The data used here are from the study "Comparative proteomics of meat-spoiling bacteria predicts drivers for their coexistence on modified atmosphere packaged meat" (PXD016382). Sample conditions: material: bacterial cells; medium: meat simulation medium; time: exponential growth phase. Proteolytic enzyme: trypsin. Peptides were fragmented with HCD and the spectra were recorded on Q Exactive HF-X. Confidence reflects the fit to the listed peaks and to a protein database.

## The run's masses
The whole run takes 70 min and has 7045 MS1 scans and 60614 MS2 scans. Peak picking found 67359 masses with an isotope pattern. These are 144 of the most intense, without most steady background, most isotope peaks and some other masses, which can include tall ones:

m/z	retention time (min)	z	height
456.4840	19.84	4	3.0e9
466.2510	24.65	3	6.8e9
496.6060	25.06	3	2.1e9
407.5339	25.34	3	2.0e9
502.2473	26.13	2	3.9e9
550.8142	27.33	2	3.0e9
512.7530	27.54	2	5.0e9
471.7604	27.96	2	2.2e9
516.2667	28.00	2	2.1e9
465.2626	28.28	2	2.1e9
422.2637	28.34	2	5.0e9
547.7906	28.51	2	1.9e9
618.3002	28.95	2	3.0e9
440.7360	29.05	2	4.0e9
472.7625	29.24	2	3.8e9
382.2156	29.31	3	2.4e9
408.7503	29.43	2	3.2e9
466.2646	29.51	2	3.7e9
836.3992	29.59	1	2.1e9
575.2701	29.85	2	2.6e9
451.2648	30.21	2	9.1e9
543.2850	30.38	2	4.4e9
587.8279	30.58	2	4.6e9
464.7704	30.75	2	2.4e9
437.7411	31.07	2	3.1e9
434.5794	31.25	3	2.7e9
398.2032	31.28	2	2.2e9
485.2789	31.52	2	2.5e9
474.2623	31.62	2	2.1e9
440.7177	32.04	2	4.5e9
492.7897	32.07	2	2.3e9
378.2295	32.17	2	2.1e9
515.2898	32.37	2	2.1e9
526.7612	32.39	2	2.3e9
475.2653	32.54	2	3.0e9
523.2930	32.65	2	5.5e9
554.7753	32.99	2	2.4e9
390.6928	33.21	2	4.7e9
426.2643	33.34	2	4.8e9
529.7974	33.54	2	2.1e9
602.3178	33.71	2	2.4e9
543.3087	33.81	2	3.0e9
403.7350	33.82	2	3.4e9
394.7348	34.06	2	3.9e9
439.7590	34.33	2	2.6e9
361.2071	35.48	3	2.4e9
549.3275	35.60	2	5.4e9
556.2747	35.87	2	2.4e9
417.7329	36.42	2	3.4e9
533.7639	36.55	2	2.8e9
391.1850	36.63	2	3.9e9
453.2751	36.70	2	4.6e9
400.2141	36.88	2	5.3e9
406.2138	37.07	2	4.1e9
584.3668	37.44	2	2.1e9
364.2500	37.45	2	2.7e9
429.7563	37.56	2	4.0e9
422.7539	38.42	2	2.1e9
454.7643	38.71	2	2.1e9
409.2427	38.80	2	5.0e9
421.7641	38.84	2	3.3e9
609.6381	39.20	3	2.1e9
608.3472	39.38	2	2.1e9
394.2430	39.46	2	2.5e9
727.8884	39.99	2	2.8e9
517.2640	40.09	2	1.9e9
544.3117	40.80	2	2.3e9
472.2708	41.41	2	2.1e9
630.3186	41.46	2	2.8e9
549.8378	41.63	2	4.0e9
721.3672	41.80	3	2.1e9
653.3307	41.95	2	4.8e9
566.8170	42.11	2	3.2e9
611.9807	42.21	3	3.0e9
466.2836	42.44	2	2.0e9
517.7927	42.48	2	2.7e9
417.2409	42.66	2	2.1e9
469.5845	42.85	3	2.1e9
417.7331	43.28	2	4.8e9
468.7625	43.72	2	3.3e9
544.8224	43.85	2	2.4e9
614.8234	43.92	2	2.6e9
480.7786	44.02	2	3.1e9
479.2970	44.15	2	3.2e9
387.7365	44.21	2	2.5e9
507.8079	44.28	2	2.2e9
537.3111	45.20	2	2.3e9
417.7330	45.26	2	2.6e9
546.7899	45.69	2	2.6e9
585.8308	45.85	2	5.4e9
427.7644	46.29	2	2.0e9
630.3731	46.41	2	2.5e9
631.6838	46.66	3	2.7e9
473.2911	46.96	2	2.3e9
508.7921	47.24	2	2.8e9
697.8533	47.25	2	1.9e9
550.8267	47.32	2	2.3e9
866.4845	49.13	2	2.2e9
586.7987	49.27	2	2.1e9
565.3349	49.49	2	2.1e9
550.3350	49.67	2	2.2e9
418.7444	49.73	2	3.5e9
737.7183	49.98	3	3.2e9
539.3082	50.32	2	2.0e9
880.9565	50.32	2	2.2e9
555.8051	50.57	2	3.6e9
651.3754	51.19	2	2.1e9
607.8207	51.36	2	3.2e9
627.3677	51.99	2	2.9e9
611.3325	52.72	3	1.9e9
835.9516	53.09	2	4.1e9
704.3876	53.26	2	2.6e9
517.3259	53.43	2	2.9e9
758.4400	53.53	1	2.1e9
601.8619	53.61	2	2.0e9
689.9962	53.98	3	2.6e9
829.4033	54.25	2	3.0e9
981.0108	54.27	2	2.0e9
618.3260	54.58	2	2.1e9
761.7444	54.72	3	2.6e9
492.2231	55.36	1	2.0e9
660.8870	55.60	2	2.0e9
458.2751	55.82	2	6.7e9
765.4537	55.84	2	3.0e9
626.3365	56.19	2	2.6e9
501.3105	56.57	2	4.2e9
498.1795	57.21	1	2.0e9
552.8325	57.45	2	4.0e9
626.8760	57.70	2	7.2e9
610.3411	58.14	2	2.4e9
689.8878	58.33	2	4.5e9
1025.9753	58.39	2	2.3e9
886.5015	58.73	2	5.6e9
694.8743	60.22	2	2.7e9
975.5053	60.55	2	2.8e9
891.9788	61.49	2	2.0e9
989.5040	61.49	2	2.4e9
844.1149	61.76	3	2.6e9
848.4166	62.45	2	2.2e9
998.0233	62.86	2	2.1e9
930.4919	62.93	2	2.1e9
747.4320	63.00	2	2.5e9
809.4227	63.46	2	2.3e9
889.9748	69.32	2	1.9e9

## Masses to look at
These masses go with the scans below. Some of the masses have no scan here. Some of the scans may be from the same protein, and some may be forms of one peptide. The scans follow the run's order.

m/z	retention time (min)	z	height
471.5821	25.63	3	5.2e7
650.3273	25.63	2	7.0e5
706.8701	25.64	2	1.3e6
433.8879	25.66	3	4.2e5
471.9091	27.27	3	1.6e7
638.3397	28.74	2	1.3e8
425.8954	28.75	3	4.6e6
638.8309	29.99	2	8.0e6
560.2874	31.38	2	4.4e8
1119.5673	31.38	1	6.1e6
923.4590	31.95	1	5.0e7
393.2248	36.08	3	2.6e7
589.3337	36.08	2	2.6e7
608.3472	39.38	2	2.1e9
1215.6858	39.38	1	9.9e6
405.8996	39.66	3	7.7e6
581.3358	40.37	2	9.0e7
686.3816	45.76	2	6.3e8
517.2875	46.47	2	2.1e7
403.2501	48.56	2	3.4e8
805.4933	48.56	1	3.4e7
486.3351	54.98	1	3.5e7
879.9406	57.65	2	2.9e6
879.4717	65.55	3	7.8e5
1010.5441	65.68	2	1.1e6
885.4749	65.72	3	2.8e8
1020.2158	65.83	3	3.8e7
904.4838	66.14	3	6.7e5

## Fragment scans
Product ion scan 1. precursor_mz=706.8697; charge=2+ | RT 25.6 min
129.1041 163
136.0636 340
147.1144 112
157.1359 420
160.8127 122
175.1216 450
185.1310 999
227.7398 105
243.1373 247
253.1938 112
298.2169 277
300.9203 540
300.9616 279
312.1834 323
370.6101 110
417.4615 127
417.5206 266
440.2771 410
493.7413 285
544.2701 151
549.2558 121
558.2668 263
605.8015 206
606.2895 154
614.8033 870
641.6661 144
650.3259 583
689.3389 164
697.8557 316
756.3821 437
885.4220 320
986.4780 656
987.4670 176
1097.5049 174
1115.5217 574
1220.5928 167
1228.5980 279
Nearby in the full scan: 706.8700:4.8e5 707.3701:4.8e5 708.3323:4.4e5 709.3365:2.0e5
Ions assigned:
  175.12 y1
  312.18 y2
  440.28 y3
  756.38 y6
  885.42 y7
  986.48 y8
  493.74 y8^2
  1115.52 y9
  558.27 y9^2
  1228.60 y10
  614.80 y10^2
  650.33 y11^2
  185.13 b2
  298.22 b3
  1097.50 y9-18
  549.26 y9-18^2
  605.80 y10-18^2
  606.29 y10-17^2
  1220.59 b11-18
  157.14 a2
  697.86 prec-18^2
  243.14 internal IE
Top hit: IAIETESNDKHR (99%)
Protein: DNA-binding response regulator, OmpR family (Rec-wHTH domains) (C122C_0996, A0A9Q3SY94)

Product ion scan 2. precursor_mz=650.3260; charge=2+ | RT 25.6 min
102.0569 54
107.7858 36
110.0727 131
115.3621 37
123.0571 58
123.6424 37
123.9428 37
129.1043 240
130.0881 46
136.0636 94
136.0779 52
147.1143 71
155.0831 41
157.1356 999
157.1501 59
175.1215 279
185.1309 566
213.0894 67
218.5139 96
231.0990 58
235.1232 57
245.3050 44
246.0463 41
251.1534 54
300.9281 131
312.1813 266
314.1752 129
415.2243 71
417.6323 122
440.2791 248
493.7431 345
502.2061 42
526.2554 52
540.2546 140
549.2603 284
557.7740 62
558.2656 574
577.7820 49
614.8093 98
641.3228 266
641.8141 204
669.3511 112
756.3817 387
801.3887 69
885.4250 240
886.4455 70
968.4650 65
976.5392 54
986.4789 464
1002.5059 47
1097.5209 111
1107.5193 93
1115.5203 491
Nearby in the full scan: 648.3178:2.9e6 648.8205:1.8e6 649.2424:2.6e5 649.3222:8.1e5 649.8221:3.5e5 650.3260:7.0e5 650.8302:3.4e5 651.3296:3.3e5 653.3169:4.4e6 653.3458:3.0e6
Against scan 1, the neutral mass is about 113.09 Da lighter. The two peak together, so the shorter may have broken off the longer in the ion source. Shared peaks include that scan's y3, y6, y7, y8, y8^2, y9, y9^2 and y10^2. Shifted by that mass: that scan's b3 to 185.13 (b2 here).
Ions assigned:
  175.12 y1
  312.18 y2
  440.28 y3
  669.35 y5
  756.38 y6
  885.43 y7
  986.48 y8
  493.74 y8^2
  1115.52 y9
  558.27 y9^2
  614.81 y10^2
  185.13 b2
  314.18 b3
  415.22 b4
  968.47 y8-18
  1097.52 y9-18
  549.26 y9-18^2
  526.26 b5-18
  1107.52 b10-18
  157.14 a2
  641.32 prec-18^2
  641.81 prec-17^2
  213.09 internal ET-18
  231.10 internal ET
  102.06 immonium E
  110.07 immonium H
Top hit: AIETESNDKHR (99%)
Protein: DNA-binding response regulator, OmpR family (Rec-wHTH domains) (C122C_0996, A0A9Q3SY94)

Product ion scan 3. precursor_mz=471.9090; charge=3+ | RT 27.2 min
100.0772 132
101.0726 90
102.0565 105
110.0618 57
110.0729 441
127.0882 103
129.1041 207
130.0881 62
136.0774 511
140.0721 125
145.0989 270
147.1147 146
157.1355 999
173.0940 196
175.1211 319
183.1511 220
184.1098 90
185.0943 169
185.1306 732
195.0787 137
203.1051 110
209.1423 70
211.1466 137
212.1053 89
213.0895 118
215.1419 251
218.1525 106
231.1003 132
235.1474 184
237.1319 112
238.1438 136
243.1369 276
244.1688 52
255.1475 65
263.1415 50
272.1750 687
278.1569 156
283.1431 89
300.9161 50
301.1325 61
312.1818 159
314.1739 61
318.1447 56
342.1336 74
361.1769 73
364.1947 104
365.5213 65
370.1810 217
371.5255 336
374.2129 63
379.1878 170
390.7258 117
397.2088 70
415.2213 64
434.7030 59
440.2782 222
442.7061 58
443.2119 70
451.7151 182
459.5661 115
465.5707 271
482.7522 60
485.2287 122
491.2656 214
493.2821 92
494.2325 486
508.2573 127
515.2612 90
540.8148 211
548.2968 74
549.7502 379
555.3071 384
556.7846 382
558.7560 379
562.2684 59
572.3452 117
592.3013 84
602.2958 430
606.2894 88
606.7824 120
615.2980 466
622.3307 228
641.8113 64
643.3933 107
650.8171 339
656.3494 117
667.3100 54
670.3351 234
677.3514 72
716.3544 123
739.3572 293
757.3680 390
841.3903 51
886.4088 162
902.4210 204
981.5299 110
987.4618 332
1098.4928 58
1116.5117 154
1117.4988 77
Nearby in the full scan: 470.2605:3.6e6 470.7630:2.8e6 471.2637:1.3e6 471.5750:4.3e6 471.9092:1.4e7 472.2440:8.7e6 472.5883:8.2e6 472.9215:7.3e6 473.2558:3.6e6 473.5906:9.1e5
Relative to scan 1, this peptide measures about 0.98 Da heavier. The peaks in common include scan 1's b2, y1, y2 and y3. Moved by the same mass, divided by the ion's charge: scan 1's y6 to 757.37, y7 to 886.41, y8 to 987.46, y8^2 to 494.23, y9 to 1116.51.
Ions assigned:
  175.12 y1
  312.18 y2
  440.28 y3
  555.31 y4
  278.16 y4^2
  670.34 y5
  757.37 y6
  379.19 y6^2
  886.41 y7
  987.46 y8
  494.23 y8^2
  1116.51 y9
  558.76 y9^2
  615.30 y10^2
  650.82 y11^2
  185.13 b2
  739.36 y6-18
  370.18 y6-18^2
  434.70 y7-18^2
  485.23 y8-18^2
  1098.49 y9-18
  549.75 y9-18^2
  606.29 y10-18^2
  606.78 y10-17^2
  641.81 y11-18^2
  157.14 a2
  203.11 internal ET-28
  213.09 internal ET-18
  215.14 internal IE-28
  231.10 internal ET
  243.14 internal IE
  314.17 internal AIE
  415.22 internal AIET
  102.06 immonium E
  110.07 immonium H
Top hit: IAIETESN[+0.9840]DKHR (99%)
Protein: DNA-binding response regulator, OmpR family (Rec-wHTH domains) (C122C_0996, A0A9Q3SY94)

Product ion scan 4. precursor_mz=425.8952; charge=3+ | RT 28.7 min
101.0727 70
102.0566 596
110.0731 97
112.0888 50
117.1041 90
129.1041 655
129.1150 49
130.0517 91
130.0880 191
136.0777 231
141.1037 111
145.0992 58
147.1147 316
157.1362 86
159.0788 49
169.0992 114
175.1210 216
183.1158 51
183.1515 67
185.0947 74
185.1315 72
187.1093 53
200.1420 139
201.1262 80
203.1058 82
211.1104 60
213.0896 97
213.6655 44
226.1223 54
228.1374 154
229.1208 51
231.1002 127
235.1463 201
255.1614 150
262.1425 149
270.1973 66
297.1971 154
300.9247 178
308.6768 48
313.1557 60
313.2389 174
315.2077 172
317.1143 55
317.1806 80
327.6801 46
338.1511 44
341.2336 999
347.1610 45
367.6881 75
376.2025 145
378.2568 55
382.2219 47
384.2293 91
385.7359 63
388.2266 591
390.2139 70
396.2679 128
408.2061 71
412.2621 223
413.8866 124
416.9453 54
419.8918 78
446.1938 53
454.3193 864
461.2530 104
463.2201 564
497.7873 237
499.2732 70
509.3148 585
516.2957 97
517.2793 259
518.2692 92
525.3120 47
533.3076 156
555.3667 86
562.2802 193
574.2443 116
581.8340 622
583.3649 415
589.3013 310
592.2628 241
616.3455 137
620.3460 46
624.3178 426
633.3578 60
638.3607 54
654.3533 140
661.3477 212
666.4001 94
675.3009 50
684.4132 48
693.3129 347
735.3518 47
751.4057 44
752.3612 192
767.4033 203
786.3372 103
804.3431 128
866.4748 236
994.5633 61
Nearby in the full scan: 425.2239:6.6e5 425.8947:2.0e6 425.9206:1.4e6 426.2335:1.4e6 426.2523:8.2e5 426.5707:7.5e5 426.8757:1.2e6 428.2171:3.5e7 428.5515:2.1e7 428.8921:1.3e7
Ions assigned:
  147.11 y1
  262.14 y2
  463.22 y4
  592.26 y5
  693.31 y6
  347.16 y6^2
  270.20 b2
  341.23 b3
  454.32 b4
  583.36 b5
  684.41 b6
  129.10 y1-18
  130.09 y1-17
  446.19 y4-17
  675.30 y6-18
  338.15 y6-18^2
  804.34 y7-18
  666.40 b6-18
  129.12 a1
  313.24 a3
  555.37 a5
  419.89 prec-18^3
  317.11 internal SND
  102.06 immonium E
  112.09 immonium R-17
Top hit: RIAIETESNDK (99%)
Protein: DNA-binding response regulator, OmpR family (Rec-wHTH domains) (C122C_0996, A0A9Q3SY94)

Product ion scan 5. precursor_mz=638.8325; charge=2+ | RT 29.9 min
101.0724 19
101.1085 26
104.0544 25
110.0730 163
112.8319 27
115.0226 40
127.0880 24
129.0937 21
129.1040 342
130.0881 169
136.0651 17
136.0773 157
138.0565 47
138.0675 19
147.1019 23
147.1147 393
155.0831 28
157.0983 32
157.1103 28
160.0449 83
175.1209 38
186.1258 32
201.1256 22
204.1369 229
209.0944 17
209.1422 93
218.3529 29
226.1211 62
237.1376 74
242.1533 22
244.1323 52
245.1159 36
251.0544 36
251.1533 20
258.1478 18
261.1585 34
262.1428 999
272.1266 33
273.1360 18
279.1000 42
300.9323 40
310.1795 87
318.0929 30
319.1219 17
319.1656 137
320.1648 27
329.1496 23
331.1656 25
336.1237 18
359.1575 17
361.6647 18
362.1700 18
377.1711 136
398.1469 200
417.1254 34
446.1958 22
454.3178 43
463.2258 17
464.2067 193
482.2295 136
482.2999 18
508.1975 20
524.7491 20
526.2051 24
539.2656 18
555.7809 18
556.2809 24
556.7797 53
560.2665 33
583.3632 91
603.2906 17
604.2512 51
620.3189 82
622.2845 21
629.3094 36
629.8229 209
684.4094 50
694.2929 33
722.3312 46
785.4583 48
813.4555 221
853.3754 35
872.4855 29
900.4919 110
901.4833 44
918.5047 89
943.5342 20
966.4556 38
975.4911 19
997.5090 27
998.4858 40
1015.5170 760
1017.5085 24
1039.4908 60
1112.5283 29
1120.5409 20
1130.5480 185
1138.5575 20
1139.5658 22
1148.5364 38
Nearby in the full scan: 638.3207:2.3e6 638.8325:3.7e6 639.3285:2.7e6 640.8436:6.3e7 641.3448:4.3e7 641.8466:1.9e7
Against scan 4, the neutral mass is about 0.99 Da heavier. Shared peaks include scan 4's b4, b5, b6, y1 and y2. Shifted by that mass: scan 4's y4 to 464.21, y6 to 694.29.
Ions assigned:
  147.11 y1
  262.14 y2
  377.17 y3
  464.21 y4
  694.29 y6
  1120.54 y10
  454.32 b4
  583.36 b5
  684.41 b6
  813.46 b7
  900.49 b8
  1015.52 b9
  1130.55 b10
  129.10 y1-18
  130.09 y1-17
  244.13 y2-18
  245.12 y2-17
  359.16 y3-18
  446.20 y4-18
  997.51 b9-18
  998.49 b9-17
  1112.53 b10-18
  785.46 a7
  629.82 prec-18^2
  101.11 immonium K
Top hit: RIAIETESN[+0.9840]DK (99%)
Protein: DNA-binding response regulator, OmpR family (Rec-wHTH domains) (C122C_0996, A0A9Q3SY94)

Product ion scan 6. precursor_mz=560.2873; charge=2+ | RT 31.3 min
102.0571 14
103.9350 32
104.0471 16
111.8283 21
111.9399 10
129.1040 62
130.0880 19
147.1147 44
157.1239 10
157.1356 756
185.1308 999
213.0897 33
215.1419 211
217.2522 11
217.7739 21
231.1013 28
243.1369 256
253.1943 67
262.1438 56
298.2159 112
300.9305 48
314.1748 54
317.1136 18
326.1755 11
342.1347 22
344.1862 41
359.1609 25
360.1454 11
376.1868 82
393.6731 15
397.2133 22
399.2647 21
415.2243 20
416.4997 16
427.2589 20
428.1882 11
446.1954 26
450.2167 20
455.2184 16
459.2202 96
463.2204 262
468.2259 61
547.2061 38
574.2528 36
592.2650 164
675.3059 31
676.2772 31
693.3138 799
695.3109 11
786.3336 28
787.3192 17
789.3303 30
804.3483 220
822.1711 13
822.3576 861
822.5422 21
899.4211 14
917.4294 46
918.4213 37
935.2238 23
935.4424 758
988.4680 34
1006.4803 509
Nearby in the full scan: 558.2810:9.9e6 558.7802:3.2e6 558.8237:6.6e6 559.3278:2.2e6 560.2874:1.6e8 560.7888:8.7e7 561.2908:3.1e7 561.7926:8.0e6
Against scan 4, this peptide measures about 156.10 Da lighter. The peaks in common include that scan's y1, y2, y4, y5 and y6. Moved by the same mass: scan 4's b3 to 185.13 (b2 here), b4 to 298.22 (b3 here), b5 to 427.26 (b4 here).
Ions assigned:
  147.11 y1
  262.14 y2
  376.19 y3
  463.22 y4
  592.27 y5
  693.31 y6
  822.36 y7
  935.44 y8
  468.23 y8^2
  1006.48 y9
  185.13 b2
  298.22 b3
  427.26 b4
  129.10 y1-18
  130.09 y1-17
  359.16 y3-17
  446.20 y4-17
  574.25 y5-18
  675.31 y6-18
  804.35 y7-18
  917.43 y8-18
  918.42 y8-17
  459.22 y8-18^2
  988.47 y9-18
  157.14 a2
  399.26 a4
  213.09 internal ET-18
  215.14 internal IE-28
  231.10 internal ET
  243.14 internal IE
  314.17 internal AIE
  317.11 internal SND
  326.18 internal IET-18
  342.13 internal ETE-18
  344.19 internal IET
  360.15 internal ETE
  415.22 internal AIET
  102.06 immonium E
Top hit: IAIETESNDK (99%)
Protein: DNA-binding response regulator, OmpR family (Rec-wHTH domains) (C122C_0996, A0A9Q3SY94)

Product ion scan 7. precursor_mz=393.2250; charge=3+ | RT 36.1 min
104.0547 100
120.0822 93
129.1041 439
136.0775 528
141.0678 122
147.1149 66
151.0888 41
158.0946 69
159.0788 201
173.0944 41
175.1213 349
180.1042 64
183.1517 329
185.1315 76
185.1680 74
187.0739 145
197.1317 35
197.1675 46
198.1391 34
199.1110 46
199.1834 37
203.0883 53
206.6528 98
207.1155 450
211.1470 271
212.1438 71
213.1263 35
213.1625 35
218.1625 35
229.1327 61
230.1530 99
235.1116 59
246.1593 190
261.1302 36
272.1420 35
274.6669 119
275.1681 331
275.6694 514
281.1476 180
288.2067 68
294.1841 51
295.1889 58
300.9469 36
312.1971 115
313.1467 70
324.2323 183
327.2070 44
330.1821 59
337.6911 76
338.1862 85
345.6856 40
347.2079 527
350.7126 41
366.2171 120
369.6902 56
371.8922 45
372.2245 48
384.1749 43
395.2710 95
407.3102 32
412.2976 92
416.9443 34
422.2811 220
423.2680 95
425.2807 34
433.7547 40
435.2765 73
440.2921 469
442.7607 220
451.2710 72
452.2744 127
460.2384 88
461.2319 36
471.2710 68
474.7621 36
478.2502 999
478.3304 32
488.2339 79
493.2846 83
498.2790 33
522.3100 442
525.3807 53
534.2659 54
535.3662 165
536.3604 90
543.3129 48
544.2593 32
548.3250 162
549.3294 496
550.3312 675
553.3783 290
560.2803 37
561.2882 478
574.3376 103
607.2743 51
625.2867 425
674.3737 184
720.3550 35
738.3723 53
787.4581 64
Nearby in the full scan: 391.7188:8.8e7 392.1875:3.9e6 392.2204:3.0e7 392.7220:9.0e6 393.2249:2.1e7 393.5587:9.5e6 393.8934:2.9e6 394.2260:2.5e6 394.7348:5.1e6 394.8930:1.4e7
Ions assigned:
  175.12 y1
  246.16 y2
  347.21 y3
  478.25 y4
  625.29 y5
  313.15 y5^2
  738.37 y6
  369.69 y6^2
  474.76 y8^2
  230.15 b2
  327.21 b3
  440.29 b4
  553.38 b5
  350.71 b6^2
  158.09 y1-17
  229.13 y2-17
  330.18 y3-17
  460.24 y4-18
  561.29 y5-64
  607.27 y5-18
  281.15 y5-64^2
  674.37 y6-64
  337.69 y6-64^2
  787.46 y7-64
  442.76 y8-64^2
  212.14 b2-18
  213.13 b2-17
  422.28 b4-18
  423.27 b4-17
  535.37 b5-18
  412.30 a4
  525.38 a5
  371.89 prec-64^3
  294.18 internal TPI-18
  312.20 internal TPI
  324.23 internal PII
  425.28 internal TPII
  471.27 internal PIIM[+15.9949]
  104.05 immonium M
  372.22 prec-64^3+i
Top hit: KTPIIM[+15.9949]MTAR (99%)
Protein: DNA-binding response regulator, OmpR family (Rec-wHTH domains) (C122C_0996, A0A9Q3SY94)

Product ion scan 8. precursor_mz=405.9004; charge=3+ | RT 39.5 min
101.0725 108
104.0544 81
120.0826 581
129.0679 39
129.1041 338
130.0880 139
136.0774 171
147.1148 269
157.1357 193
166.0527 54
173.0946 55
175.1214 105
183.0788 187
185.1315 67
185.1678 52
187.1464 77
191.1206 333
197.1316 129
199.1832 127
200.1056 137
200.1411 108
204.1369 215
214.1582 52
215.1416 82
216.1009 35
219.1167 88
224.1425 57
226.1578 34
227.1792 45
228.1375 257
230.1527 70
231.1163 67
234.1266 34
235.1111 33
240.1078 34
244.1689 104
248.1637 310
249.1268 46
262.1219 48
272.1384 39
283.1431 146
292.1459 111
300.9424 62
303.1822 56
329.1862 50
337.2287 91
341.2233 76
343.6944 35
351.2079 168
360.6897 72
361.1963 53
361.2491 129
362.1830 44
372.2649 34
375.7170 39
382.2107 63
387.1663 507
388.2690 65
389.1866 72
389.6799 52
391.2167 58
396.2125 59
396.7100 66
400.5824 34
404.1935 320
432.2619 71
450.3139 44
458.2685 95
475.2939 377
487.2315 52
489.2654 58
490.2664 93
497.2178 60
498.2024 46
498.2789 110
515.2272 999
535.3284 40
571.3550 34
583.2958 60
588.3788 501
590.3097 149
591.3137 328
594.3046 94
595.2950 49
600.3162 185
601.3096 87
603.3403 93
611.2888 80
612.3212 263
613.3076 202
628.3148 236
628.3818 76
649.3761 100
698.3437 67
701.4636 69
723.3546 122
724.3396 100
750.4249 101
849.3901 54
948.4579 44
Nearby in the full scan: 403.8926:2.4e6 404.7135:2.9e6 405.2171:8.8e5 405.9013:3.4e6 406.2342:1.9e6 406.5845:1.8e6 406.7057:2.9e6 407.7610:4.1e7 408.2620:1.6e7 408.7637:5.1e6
Ions assigned:
  147.11 y1
  248.16 y2
  361.25 y3
  475.29 y4
  588.38 y5
  701.46 y6
  272.14 b2
  387.17 b3
  515.23 b4
  628.31 b5
  129.10 y1-18
  130.09 y1-17
  230.15 y2-18
  458.27 y4-17
  571.36 y5-17
  497.22 b4-18
  498.20 b4-17
  611.29 b5-17
  487.23 a4
  600.32 a5
  329.19 internal NLT
  341.22 internal IIN
  101.07 immonium Q
Top hit: RDDQIINLTK (99%)
Protein: DNA-binding response regulator, OmpR family (Rec-wHTH domains) (C122C_0996, A0A9Q3SY94)
Likely interfering peptide: QLILTNYKPK, charge 3, m/z 406.58; its peaks: y2 244.17, y3 372.26, y4 535.33, y5 649.38, y6 750.42

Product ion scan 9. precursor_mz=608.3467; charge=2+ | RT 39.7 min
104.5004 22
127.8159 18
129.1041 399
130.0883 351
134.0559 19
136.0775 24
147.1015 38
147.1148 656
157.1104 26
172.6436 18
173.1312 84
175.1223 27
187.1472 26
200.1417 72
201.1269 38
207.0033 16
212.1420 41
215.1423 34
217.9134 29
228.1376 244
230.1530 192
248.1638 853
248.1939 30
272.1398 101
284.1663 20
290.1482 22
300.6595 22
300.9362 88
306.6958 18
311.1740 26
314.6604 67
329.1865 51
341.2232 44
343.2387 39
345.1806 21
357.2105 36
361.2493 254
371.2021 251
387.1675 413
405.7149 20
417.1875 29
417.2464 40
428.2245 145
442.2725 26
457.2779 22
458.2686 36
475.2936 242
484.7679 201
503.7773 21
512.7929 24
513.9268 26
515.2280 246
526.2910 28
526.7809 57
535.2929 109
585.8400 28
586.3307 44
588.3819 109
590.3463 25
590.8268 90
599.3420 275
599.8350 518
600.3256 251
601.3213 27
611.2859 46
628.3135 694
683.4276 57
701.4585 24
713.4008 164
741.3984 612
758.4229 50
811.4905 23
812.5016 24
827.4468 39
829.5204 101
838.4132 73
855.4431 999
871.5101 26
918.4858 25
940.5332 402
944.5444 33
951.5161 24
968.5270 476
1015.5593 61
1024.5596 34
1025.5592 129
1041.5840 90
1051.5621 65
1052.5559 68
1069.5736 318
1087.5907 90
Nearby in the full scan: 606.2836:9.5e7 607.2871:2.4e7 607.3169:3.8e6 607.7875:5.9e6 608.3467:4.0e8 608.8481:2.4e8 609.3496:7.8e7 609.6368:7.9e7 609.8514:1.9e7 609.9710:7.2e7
The same neutral mass as scan 8, in a different charge state and at about the same time. Recurring here: that scan's b4, b5, y1, y2, y3, y4, y5 and y6.
Ions assigned:
  147.11 y1
  248.16 y2
  361.25 y3
  475.29 y4
  588.38 y5
  701.46 y6
  829.52 y7
  272.14 b2
  387.17 b3
  515.23 b4
  628.31 b5
  314.66 b5^2
  741.40 b6
  371.20 b6^2
  855.44 b7
  428.22 b7^2
  968.53 b8
  484.77 b8^2
  1069.57 b9
  535.29 b9^2
  129.10 y1-18
  130.09 y1-17
  230.15 y2-18
  343.24 y3-18
  457.28 y4-18
  458.27 y4-17
  812.50 y7-17
  611.29 b5-17
  838.41 b7-17
  1051.56 b9-18
  1052.56 b9-17
  526.29 b9-18^2
  526.78 b9-17^2
  713.40 a6
  827.45 a7
  940.53 a8
  1041.58 a9
  599.34 prec-18^2
  599.84 prec-17^2
  187.15 internal LT-28
  200.14 internal IN-28
  215.14 internal LT
  228.14 internal IN
  311.17 internal NLT-18
  329.19 internal NLT
  341.22 internal IIN
  442.27 internal INLT
Top hit: RDDQIINLTK (99%)
Protein: DNA-binding response regulator, OmpR family (Rec-wHTH domains) (C122C_0996, A0A9Q3SY94)

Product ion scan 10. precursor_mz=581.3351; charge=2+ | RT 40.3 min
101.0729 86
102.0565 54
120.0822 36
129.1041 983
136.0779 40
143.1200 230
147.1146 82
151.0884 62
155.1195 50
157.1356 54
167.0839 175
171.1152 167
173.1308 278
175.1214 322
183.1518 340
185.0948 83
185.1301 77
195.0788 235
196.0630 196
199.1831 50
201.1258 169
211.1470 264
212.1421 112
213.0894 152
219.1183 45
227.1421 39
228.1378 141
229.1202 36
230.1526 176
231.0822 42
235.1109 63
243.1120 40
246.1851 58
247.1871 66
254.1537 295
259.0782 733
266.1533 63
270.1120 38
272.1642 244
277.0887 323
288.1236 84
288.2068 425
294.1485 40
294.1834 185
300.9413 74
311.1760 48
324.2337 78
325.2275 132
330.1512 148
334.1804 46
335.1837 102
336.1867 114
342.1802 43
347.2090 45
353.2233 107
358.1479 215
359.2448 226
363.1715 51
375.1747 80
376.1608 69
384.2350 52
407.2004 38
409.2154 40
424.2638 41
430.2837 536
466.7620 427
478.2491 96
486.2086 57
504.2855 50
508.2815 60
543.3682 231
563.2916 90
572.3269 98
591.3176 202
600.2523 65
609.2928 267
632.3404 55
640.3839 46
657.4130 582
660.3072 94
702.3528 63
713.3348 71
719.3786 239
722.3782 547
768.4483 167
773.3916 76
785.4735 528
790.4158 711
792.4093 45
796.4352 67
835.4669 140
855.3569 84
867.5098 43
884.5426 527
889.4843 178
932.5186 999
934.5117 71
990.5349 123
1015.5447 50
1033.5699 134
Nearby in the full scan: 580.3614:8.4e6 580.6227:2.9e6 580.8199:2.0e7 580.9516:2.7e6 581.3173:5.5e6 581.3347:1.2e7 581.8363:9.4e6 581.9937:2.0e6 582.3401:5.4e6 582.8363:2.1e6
Compared with scan 7, the neutral mass is about 16.00 Da lighter. Recurring here: scan 7's b2, y1, y3 and y4. Moved by the same mass, divided by the ion's charge: scan 7's y5 to 609.29, y6 to 722.38, y8^2 to 466.76.
Ions assigned:
  175.12 y1
  347.21 y3
  478.25 y4
  609.29 y5
  722.38 y6
  835.47 y7
  932.52 y8
  466.76 y8^2
  1033.57 y9
  230.15 b2
  508.28 y9-18^2
  212.14 b2-18
  572.33 prec-18^2
  324.23 internal PII
Top hit: KTPIIMMTAR (99%)
Protein: DNA-binding response regulator, OmpR family (Rec-wHTH domains) (C122C_0996, A0A9Q3SY94)
Likely interfering peptide: GLTVAQSTDLR, charge 2, m/z 580.83; its peaks: b2 171.12, b3 272.16, y2 288.21, y4 504.29, y5 591.32, y6 719.38, y7 790.42, y8 889.48, y9 990.53

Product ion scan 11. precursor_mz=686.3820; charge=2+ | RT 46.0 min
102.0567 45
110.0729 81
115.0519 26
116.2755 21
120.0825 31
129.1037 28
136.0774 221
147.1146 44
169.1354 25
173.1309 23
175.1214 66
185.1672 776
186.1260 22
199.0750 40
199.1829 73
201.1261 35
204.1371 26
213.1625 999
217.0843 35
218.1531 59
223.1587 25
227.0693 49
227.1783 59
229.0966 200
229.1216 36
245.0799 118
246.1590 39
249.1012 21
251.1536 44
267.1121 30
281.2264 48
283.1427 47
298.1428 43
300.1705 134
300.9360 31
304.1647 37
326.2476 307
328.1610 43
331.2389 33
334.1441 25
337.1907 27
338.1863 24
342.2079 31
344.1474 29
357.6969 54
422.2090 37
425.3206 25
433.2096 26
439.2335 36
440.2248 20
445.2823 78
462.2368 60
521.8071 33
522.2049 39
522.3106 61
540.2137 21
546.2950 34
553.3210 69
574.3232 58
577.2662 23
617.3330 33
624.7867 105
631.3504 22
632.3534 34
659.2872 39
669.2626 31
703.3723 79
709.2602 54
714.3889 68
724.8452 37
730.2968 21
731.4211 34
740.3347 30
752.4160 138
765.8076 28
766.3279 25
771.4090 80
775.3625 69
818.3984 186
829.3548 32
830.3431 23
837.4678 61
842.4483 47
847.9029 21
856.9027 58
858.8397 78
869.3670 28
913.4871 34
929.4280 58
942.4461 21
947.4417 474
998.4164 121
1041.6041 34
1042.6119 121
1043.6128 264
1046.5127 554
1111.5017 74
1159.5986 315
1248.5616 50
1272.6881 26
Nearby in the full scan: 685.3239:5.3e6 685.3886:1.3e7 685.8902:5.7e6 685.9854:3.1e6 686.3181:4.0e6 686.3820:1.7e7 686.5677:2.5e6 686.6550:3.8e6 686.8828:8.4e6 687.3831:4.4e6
Ions assigned:
  147.11 y1
  218.15 y2
  331.24 y3
  445.28 y4
  574.32 y5
  703.37 y6
  818.40 y7
  947.44 y8
  1046.51 y9
  1159.60 y10
  1272.69 y11
  213.16 b2
  326.25 b3
  425.32 b4
  129.10 y1-18
  201.13 y2-17
  929.43 y8-18
  185.17 a2
  199.18 internal LI-28
  217.08 internal ED-28
  227.07 internal ED-18
  227.18 internal LI
  229.12 internal VE
  245.08 internal ED
  342.21 internal IVE
  344.15 internal VED
  102.06 immonium E
Top hit: VLIVEDEENLAK (99%)
Protein: DNA-binding response regulator, OmpR family (Rec-wHTH domains) (C122C_0996, A0A9Q3SY94)

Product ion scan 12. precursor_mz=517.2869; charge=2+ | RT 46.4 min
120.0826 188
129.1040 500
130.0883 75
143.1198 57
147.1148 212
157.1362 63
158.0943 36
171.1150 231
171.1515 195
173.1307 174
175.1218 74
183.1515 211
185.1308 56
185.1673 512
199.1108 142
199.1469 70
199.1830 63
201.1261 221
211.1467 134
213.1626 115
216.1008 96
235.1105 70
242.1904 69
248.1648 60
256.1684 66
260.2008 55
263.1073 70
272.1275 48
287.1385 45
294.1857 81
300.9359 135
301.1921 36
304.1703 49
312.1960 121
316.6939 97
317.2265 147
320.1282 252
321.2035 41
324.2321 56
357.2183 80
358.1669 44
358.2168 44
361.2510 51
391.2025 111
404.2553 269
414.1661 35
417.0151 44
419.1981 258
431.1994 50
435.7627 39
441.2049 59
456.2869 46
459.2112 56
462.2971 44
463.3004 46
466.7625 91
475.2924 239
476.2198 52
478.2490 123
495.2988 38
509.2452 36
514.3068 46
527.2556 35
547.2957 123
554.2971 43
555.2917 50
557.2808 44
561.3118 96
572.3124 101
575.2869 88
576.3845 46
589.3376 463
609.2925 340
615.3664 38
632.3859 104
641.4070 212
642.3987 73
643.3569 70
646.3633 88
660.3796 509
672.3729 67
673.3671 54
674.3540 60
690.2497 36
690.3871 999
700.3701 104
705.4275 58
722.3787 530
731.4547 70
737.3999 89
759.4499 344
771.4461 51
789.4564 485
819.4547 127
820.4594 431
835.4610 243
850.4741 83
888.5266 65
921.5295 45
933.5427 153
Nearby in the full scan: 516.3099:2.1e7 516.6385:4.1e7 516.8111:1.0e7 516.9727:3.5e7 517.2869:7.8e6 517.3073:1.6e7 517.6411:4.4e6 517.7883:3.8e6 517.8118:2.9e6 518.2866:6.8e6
Compared with scan 10, the neutral mass is about 128.10 Da lighter. The peaks in common include scan 10's y1, y4, y5, y6, y7 and y8^2.
Ions assigned:
  175.12 y1
  478.25 y4
  609.29 y5
  722.38 y6
  835.46 y7
  466.76 y8^2
  199.11 b2
  312.20 b3
  158.09 y1-17
  294.19 b3-18
  171.12 a2
Top hit: TPIIMMTAR (90%)
Protein: DNA-binding response regulator, OmpR family (Rec-wHTH domains) (C122C_0996, A0A9Q3SY94)
Likely interfering peptide: LKDFGVVVTNASGLK, charge 3, m/z 516.64; its peaks: y1 147.11, b2 242.19, y2 260.20, b3 357.22, y4 404.26, y5 475.29, b5 561.31, y6 589.34, b6 660.38, y7 690.39, b7 759.45, y8 789.46, y9 888.53

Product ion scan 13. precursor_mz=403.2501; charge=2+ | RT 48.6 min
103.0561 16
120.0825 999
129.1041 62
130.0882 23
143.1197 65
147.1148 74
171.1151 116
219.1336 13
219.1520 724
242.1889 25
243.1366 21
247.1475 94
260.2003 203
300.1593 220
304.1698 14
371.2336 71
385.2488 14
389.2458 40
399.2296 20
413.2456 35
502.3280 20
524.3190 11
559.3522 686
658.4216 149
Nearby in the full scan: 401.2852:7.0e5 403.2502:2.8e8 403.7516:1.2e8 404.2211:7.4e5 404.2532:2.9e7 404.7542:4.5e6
Ions assigned:
  147.11 y1
  260.20 y2
  389.25 y3
  502.33 y4
  559.35 y5
  658.42 y6
  247.15 b2
  304.17 b3
  129.10 y1-18
  130.09 y1-17
  242.19 y2-18
  371.23 y3-18
  219.15 a2
  143.12 internal GL-28
  171.12 internal GL
  243.14 internal LE
  300.16 internal GLE
  399.23 internal VGLE
  413.25 internal GLEL
  120.08 immonium F
Top hit: FVGLELK (99%)
Protein: DNA-binding response regulator, OmpR family (Rec-wHTH domains) (C122C_0996, A0A9Q3SY94)

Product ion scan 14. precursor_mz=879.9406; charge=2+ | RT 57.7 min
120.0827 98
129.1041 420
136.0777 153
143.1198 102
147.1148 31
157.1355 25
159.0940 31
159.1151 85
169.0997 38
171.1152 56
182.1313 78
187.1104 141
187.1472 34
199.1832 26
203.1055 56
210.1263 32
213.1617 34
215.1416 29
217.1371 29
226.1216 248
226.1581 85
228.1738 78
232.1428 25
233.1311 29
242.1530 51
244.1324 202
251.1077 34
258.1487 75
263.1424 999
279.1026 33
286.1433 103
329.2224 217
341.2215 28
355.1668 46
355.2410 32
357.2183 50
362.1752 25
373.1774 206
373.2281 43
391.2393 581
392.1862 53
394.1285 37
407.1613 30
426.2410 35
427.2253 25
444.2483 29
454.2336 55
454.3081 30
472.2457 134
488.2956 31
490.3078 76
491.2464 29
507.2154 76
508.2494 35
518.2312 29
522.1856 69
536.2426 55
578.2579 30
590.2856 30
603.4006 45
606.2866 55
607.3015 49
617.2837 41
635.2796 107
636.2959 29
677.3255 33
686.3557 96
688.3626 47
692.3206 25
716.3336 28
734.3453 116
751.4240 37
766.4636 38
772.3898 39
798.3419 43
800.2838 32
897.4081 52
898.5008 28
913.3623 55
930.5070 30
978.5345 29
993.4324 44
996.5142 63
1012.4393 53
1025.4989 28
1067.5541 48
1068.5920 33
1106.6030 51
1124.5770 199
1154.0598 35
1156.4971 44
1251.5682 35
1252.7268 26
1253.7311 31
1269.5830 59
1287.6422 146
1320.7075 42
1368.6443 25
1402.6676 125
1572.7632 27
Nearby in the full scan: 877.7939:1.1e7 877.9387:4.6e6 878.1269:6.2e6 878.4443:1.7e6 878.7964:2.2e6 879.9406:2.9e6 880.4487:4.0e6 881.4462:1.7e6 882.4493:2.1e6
Ions assigned:
  263.14 y2
  391.24 y3
  490.31 y4
  603.40 y5
  766.46 y6
  996.51 y8
  1067.55 y9
  1124.58 y10
  1287.64 y11
  1402.67 y12
  1572.76 y14
  187.11 b2
  244.13 b3
  357.22 b4
  472.25 b5
  993.43 b10
  1156.50 b11
  1269.58 b12
  1368.64 b13
  373.23 y3-18
  169.10 b2-18
  226.12 b3-18
  454.23 b5-18
  1251.57 b12-18
  159.12 a2
  329.22 a4
  444.25 a5
  143.12 internal GL-28
  171.12 internal GL
  213.16 internal LV
  226.16 internal KP
  228.17 internal VK
  251.11 internal DY-28
  258.15 internal SGL
  279.10 internal DY
  286.14 internal GLD
  373.18 internal SGLD
  392.19 internal LDY
  394.13 internal DDY
  407.16 internal DYGA
  507.22 internal DDYL
  120.08 immonium F
  136.08 immonium Y
Top hit: VSGLDYGADDYLVKPF (99%)
Protein: DNA-binding response regulator, OmpR family (Rec-wHTH domains) (C122C_0996, A0A9Q3SY94)

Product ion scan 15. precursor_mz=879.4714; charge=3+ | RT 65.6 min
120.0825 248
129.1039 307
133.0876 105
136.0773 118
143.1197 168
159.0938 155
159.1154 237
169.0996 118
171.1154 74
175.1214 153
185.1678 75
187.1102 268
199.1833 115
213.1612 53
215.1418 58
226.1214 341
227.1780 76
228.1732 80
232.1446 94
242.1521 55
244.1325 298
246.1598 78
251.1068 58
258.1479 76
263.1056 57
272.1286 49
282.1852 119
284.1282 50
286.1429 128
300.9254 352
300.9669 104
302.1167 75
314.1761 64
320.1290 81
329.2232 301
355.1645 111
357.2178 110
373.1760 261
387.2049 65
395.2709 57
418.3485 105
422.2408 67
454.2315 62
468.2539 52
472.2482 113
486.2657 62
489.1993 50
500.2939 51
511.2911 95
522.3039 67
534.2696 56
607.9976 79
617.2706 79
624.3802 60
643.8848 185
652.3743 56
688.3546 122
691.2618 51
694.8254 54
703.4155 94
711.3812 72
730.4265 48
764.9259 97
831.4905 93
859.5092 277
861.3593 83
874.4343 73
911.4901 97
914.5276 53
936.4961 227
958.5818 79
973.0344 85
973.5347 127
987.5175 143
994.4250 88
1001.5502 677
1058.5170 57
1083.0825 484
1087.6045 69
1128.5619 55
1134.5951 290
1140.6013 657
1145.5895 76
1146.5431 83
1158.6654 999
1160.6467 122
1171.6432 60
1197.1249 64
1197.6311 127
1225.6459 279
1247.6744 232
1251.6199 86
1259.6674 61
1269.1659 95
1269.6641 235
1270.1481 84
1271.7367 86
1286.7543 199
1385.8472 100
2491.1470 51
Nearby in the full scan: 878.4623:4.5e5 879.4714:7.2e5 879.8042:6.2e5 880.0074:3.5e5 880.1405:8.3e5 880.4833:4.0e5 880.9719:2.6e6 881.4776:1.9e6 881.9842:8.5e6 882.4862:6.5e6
Ions assigned:
  175.12 y1
  246.16 y2
  730.43 y6
  1158.67 y10
  1286.75 y11
  643.88 y11^2
  1385.85 y12
  831.49 y14^2
  973.03 y17^2
  1001.55 y18^2
  1083.08 y19^2
  1140.60 y20^2
  1197.12 y21^2
  1225.65 y22^2
  1269.17 y23^2
  187.11 b2
  244.13 b3
  357.22 b4
  472.25 b5
  522.30 y9-18^2
  169.10 b2-18
  226.12 b3-18
  454.23 b5-18
  159.12 a2
  329.22 a4
  143.12 internal GL-28
  171.12 internal GL
  185.17 internal LV-28
  199.18 internal LL-28
  213.16 internal LV
  227.18 internal LL
  228.17 internal VK
  258.15 internal SGL
  286.14 internal GLD
  314.18 internal AIE
  373.18 internal SGLD
  120.08 immonium F
  136.08 immonium Y
  973.53 y17^2+i
  1197.63 y21^2+i
  1269.66 y23^2+i
Top hit: VSGLDYGADD[-18.0106]YLVKPFAIEELLAR (45%); VSGLDYGAD[-18.0106]DYLVKPFAIEELLAR (40%)
The fragments leave the site open.
Protein: DNA-binding response regulator, OmpR family (Rec-wHTH domains) (C122C_0996, A0A9Q3SY94)

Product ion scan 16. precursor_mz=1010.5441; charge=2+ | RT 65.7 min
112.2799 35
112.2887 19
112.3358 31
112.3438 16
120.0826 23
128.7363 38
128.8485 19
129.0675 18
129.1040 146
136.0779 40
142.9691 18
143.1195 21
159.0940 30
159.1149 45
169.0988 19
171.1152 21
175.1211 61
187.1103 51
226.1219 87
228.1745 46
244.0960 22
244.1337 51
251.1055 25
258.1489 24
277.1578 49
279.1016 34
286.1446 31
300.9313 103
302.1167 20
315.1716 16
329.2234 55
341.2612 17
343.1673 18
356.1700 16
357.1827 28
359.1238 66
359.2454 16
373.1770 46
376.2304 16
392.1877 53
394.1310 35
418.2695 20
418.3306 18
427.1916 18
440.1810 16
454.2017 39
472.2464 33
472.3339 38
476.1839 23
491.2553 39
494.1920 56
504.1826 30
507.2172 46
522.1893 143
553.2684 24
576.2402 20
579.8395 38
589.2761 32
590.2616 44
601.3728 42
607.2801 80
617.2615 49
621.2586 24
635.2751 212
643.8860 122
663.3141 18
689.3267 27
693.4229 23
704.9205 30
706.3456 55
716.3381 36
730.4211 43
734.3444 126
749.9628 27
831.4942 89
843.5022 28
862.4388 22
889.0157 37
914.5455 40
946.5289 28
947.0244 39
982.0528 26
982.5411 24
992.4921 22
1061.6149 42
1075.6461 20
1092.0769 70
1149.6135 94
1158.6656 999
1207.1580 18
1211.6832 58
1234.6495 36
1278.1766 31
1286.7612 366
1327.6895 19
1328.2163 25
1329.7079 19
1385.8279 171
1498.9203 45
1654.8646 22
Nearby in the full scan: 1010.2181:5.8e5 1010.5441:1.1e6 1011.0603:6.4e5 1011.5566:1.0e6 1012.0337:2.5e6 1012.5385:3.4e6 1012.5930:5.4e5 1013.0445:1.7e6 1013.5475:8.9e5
Ions assigned:
  175.12 y1
  359.25 y3
  472.33 y4
  601.37 y5
  730.42 y6
  843.50 y7
  914.55 y8
  1061.61 y9
  1158.67 y10
  579.84 y10^2
  1286.76 y11
  643.89 y11^2
  1385.83 y12
  693.42 y12^2
  1498.92 y13
  749.96 y13^2
  831.49 y14^2
  889.02 y15^2
  946.53 y16^2
  982.05 y17^2
  129.07 b2
  244.10 b3
  359.12 b4
  522.19 b5
  635.28 b6
  734.34 b7
  862.44 b8
  504.18 b5-18
  617.26 b6-18
  716.34 b7-18
  494.19 a5
  607.28 a6
  706.35 a7
  228.17 internal VK
  251.11 internal DY-28
  277.16 internal YL
  279.10 internal DY
  341.26 internal LVK
  376.23 internal YLV
  392.19 internal DYL
  394.13 internal DDY
  491.26 internal DYLV
  507.22 internal DDYL
  120.08 immonium F
  136.08 immonium Y
  947.02 y16^2+i
Top hit: GADDYLVKPFAIEELLAR (75%); GADDYIVKPFAIEELLAR (15%)
Mass alone cannot separate the I and L versions.
Protein: DNA-binding response regulator, OmpR family (Rec-wHTH domains) (C122C_0996, A0A9Q3SY94)

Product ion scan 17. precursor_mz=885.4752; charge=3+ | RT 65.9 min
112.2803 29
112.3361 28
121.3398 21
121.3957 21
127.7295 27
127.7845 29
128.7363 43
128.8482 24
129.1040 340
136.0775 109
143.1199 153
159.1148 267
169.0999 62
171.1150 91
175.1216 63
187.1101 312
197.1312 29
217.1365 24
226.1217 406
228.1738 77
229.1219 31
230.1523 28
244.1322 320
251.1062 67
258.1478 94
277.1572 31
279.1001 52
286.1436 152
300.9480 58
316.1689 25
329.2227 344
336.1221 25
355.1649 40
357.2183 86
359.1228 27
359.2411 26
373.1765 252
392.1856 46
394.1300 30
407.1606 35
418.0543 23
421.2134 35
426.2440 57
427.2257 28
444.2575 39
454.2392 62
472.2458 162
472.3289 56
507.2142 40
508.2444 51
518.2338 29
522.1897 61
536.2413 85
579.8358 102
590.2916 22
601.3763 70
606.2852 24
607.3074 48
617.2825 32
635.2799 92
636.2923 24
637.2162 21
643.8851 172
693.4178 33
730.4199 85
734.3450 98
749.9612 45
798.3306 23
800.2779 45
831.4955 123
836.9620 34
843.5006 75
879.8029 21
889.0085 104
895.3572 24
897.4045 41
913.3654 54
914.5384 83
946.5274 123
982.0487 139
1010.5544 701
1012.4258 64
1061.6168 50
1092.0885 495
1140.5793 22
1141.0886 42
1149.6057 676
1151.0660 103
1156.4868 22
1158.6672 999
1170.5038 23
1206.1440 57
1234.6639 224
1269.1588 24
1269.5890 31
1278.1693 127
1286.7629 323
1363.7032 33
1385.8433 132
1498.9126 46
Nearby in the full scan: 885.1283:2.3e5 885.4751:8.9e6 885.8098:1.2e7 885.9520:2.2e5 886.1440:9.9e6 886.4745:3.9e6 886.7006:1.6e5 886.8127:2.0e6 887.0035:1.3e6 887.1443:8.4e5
Against scan 14, the neutral mass is about 895.54 Da heavier. Recurring here: that scan's b2, b3, b4, b5, b11 and b12. Moved by the same mass: that scan's y2 to 1158.67 (y10 here), y3 to 1286.76 (y11 here), y4 to 1385.84 (y12 here), y5 to 1498.91 (y13 here).
Ions assigned:
  175.12 y1
  359.24 y3
  472.33 y4
  601.38 y5
  730.42 y6
  843.50 y7
  914.54 y8
  1061.62 y9
  1158.67 y10
  579.84 y10^2
  1286.76 y11
  643.89 y11^2
  1385.84 y12
  693.42 y12^2
  1498.91 y13
  749.96 y13^2
  831.50 y14^2
  889.01 y15^2
  946.53 y16^2
  982.05 y17^2
  1010.55 y18^2
  1092.09 y19^2
  1149.61 y20^2
  1206.14 y21^2
  1234.66 y22^2
  1278.17 y23^2
  187.11 b2
  244.13 b3
  357.22 b4
  472.25 b5
  1156.49 b11
  1269.59 b12
  1141.09 y20-17^2
  1269.16 y23-18^2
  169.10 b2-18
  226.12 b3-18
  454.24 b5-18
  159.11 a2
  329.22 a4
  879.80 prec-17^3
  143.12 internal GL-28
  171.12 internal GL
  228.17 internal VK
  229.12 internal LD
  251.11 internal DY-28
  258.15 internal SGL
  277.16 internal YL
  279.10 internal DY
  286.14 internal GLD
  316.17 internal PFA
  336.12 internal DYG
  359.12 internal GADD
  373.18 internal SGLD
  392.19 internal LDY
  394.13 internal DDY
  407.16 internal DYGA
  507.21 internal DDYL
  136.08 immonium Y
Top hit: VSGLDYGADDYLVKPFAIEELLAR (99%)
Protein: DNA-binding response regulator, OmpR family (Rec-wHTH domains) (C122C_0996, A0A9Q3SY94)

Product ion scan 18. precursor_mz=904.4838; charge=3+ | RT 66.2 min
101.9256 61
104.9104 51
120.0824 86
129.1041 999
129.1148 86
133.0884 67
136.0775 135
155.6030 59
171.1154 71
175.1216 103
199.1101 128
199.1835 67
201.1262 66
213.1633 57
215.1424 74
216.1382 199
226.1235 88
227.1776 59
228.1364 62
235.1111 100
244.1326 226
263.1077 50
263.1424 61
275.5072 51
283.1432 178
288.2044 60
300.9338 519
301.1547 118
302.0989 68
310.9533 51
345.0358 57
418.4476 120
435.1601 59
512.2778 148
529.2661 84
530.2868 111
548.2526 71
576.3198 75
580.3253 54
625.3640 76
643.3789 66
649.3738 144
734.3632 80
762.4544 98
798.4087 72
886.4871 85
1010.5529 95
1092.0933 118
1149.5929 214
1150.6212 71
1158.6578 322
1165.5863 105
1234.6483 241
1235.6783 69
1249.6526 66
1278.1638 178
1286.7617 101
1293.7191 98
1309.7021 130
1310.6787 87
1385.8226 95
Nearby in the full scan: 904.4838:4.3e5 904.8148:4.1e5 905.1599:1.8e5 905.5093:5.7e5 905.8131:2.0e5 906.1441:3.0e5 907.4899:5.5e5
Ions assigned:
  175.12 y1
  1158.66 y10
  1286.76 y11
  1385.82 y12
  1010.55 y18^2
  1092.09 y19^2
  1149.59 y20^2
  1234.65 y22^2
  1278.16 y23^2
  244.13 b2
  301.15 b3
  529.27 b5
  226.12 b2-18
  283.14 b3-18
  129.10 a1
  216.14 a2
  171.12 internal GL
  199.18 internal LL-28
  213.16 internal LV
  227.18 internal LL
  302.10 internal ADD
  120.08 immonium F
  129.11 immonium R
  136.08 immonium Y
Top hit: [+57.0215]-VSGLDYGADDYLVKPFAIEELLAR (30%)
Protein: DNA-binding response regulator, OmpR family (Rec-wHTH domains) (C122C_0996, A0A9Q3SY94), if the peptide is right

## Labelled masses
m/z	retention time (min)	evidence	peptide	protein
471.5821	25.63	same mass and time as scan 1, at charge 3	IAIETESNDKHR	DNA-binding response regulator, OmpR family (Rec-wHTH domains) (A0A9Q3SY94)
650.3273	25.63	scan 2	AIETESNDKHR	DNA-binding response regulator, OmpR family (Rec-wHTH domains) (A0A9Q3SY94)
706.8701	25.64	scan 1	IAIETESNDKHR	DNA-binding response regulator, OmpR family (Rec-wHTH domains) (A0A9Q3SY94)
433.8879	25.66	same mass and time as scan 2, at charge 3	AIETESNDKHR	DNA-binding response regulator, OmpR family (Rec-wHTH domains) (A0A9Q3SY94)
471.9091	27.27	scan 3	IAIETESN[+0.9840]DKHR	DNA-binding response regulator, OmpR family (Rec-wHTH domains) (A0A9Q3SY94)
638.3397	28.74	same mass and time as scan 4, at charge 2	RIAIETESNDK	DNA-binding response regulator, OmpR family (Rec-wHTH domains) (A0A9Q3SY94)
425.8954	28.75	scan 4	RIAIETESNDK	DNA-binding response regulator, OmpR family (Rec-wHTH domains) (A0A9Q3SY94)
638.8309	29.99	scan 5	RIAIETESN[+0.9840]DK	DNA-binding response regulator, OmpR family (Rec-wHTH domains) (A0A9Q3SY94)
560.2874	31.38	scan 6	IAIETESNDK	DNA-binding response regulator, OmpR family (Rec-wHTH domains) (A0A9Q3SY94)
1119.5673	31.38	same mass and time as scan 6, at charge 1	IAIETESNDK	DNA-binding response regulator, OmpR family (Rec-wHTH domains) (A0A9Q3SY94)
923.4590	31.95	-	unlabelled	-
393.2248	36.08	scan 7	KTPIIM[+15.9949]MTAR	DNA-binding response regulator, OmpR family (Rec-wHTH domains) (A0A9Q3SY94)
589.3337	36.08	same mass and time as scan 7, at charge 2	KTPIIM[+15.9949]MTAR	DNA-binding response regulator, OmpR family (Rec-wHTH domains) (A0A9Q3SY94)
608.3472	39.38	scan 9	RDDQIINLTK	DNA-binding response regulator, OmpR family (Rec-wHTH domains) (A0A9Q3SY94)
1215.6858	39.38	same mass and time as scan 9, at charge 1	RDDQIINLTK	DNA-binding response regulator, OmpR family (Rec-wHTH domains) (A0A9Q3SY94)
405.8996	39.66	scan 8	RDDQIINLTK	DNA-binding response regulator, OmpR family (Rec-wHTH domains) (A0A9Q3SY94)
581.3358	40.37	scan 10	KTPIIMMTAR	DNA-binding response regulator, OmpR family (Rec-wHTH domains) (A0A9Q3SY94)
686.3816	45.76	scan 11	VLIVEDEENLAK	DNA-binding response regulator, OmpR family (Rec-wHTH domains) (A0A9Q3SY94)
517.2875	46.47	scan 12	TPIIMMTAR	DNA-binding response regulator, OmpR family (Rec-wHTH domains) (A0A9Q3SY94)
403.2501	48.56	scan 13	FVGLELK	DNA-binding response regulator, OmpR family (Rec-wHTH domains) (A0A9Q3SY94)
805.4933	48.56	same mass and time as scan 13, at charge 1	FVGLELK	DNA-binding response regulator, OmpR family (Rec-wHTH domains) (A0A9Q3SY94)
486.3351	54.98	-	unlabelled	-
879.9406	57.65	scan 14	VSGLDYGADDYLVKPF	DNA-binding response regulator, OmpR family (Rec-wHTH domains) (A0A9Q3SY94)
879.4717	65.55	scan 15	VSGLDYGADD[-18.0106]YLVKPFAIEELLAR (site uncertain)	DNA-binding response regulator, OmpR family (Rec-wHTH domains) (A0A9Q3SY94)
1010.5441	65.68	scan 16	GADDYLVKPFAIEELLAR (I or L uncertain)	DNA-binding response regulator, OmpR family (Rec-wHTH domains) (A0A9Q3SY94)
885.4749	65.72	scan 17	VSGLDYGADDYLVKPFAIEELLAR	DNA-binding response regulator, OmpR family (Rec-wHTH domains) (A0A9Q3SY94)
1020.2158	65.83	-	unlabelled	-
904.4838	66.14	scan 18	[+57.0215]-VSGLDYGADDYLVKPFAIEELLAR (only a guess)	DNA-binding response regulator, OmpR family (Rec-wHTH domains) (A0A9Q3SY94), if the peptide is right

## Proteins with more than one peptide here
- Scans 1, 2, 3, 4, 5, 6, 7, 8, 9, 10, 11, 12, 13, 14, 15, 16 and 17: 12 peptides of DNA-binding response regulator, OmpR family (Rec-wHTH domains) (C122C_0996, A0A9Q3SY94). These scans cover residues 4-22, 72-81, 88-111, 118-130 and 149-158 of its 229 residues. Scan 18 may belong here too.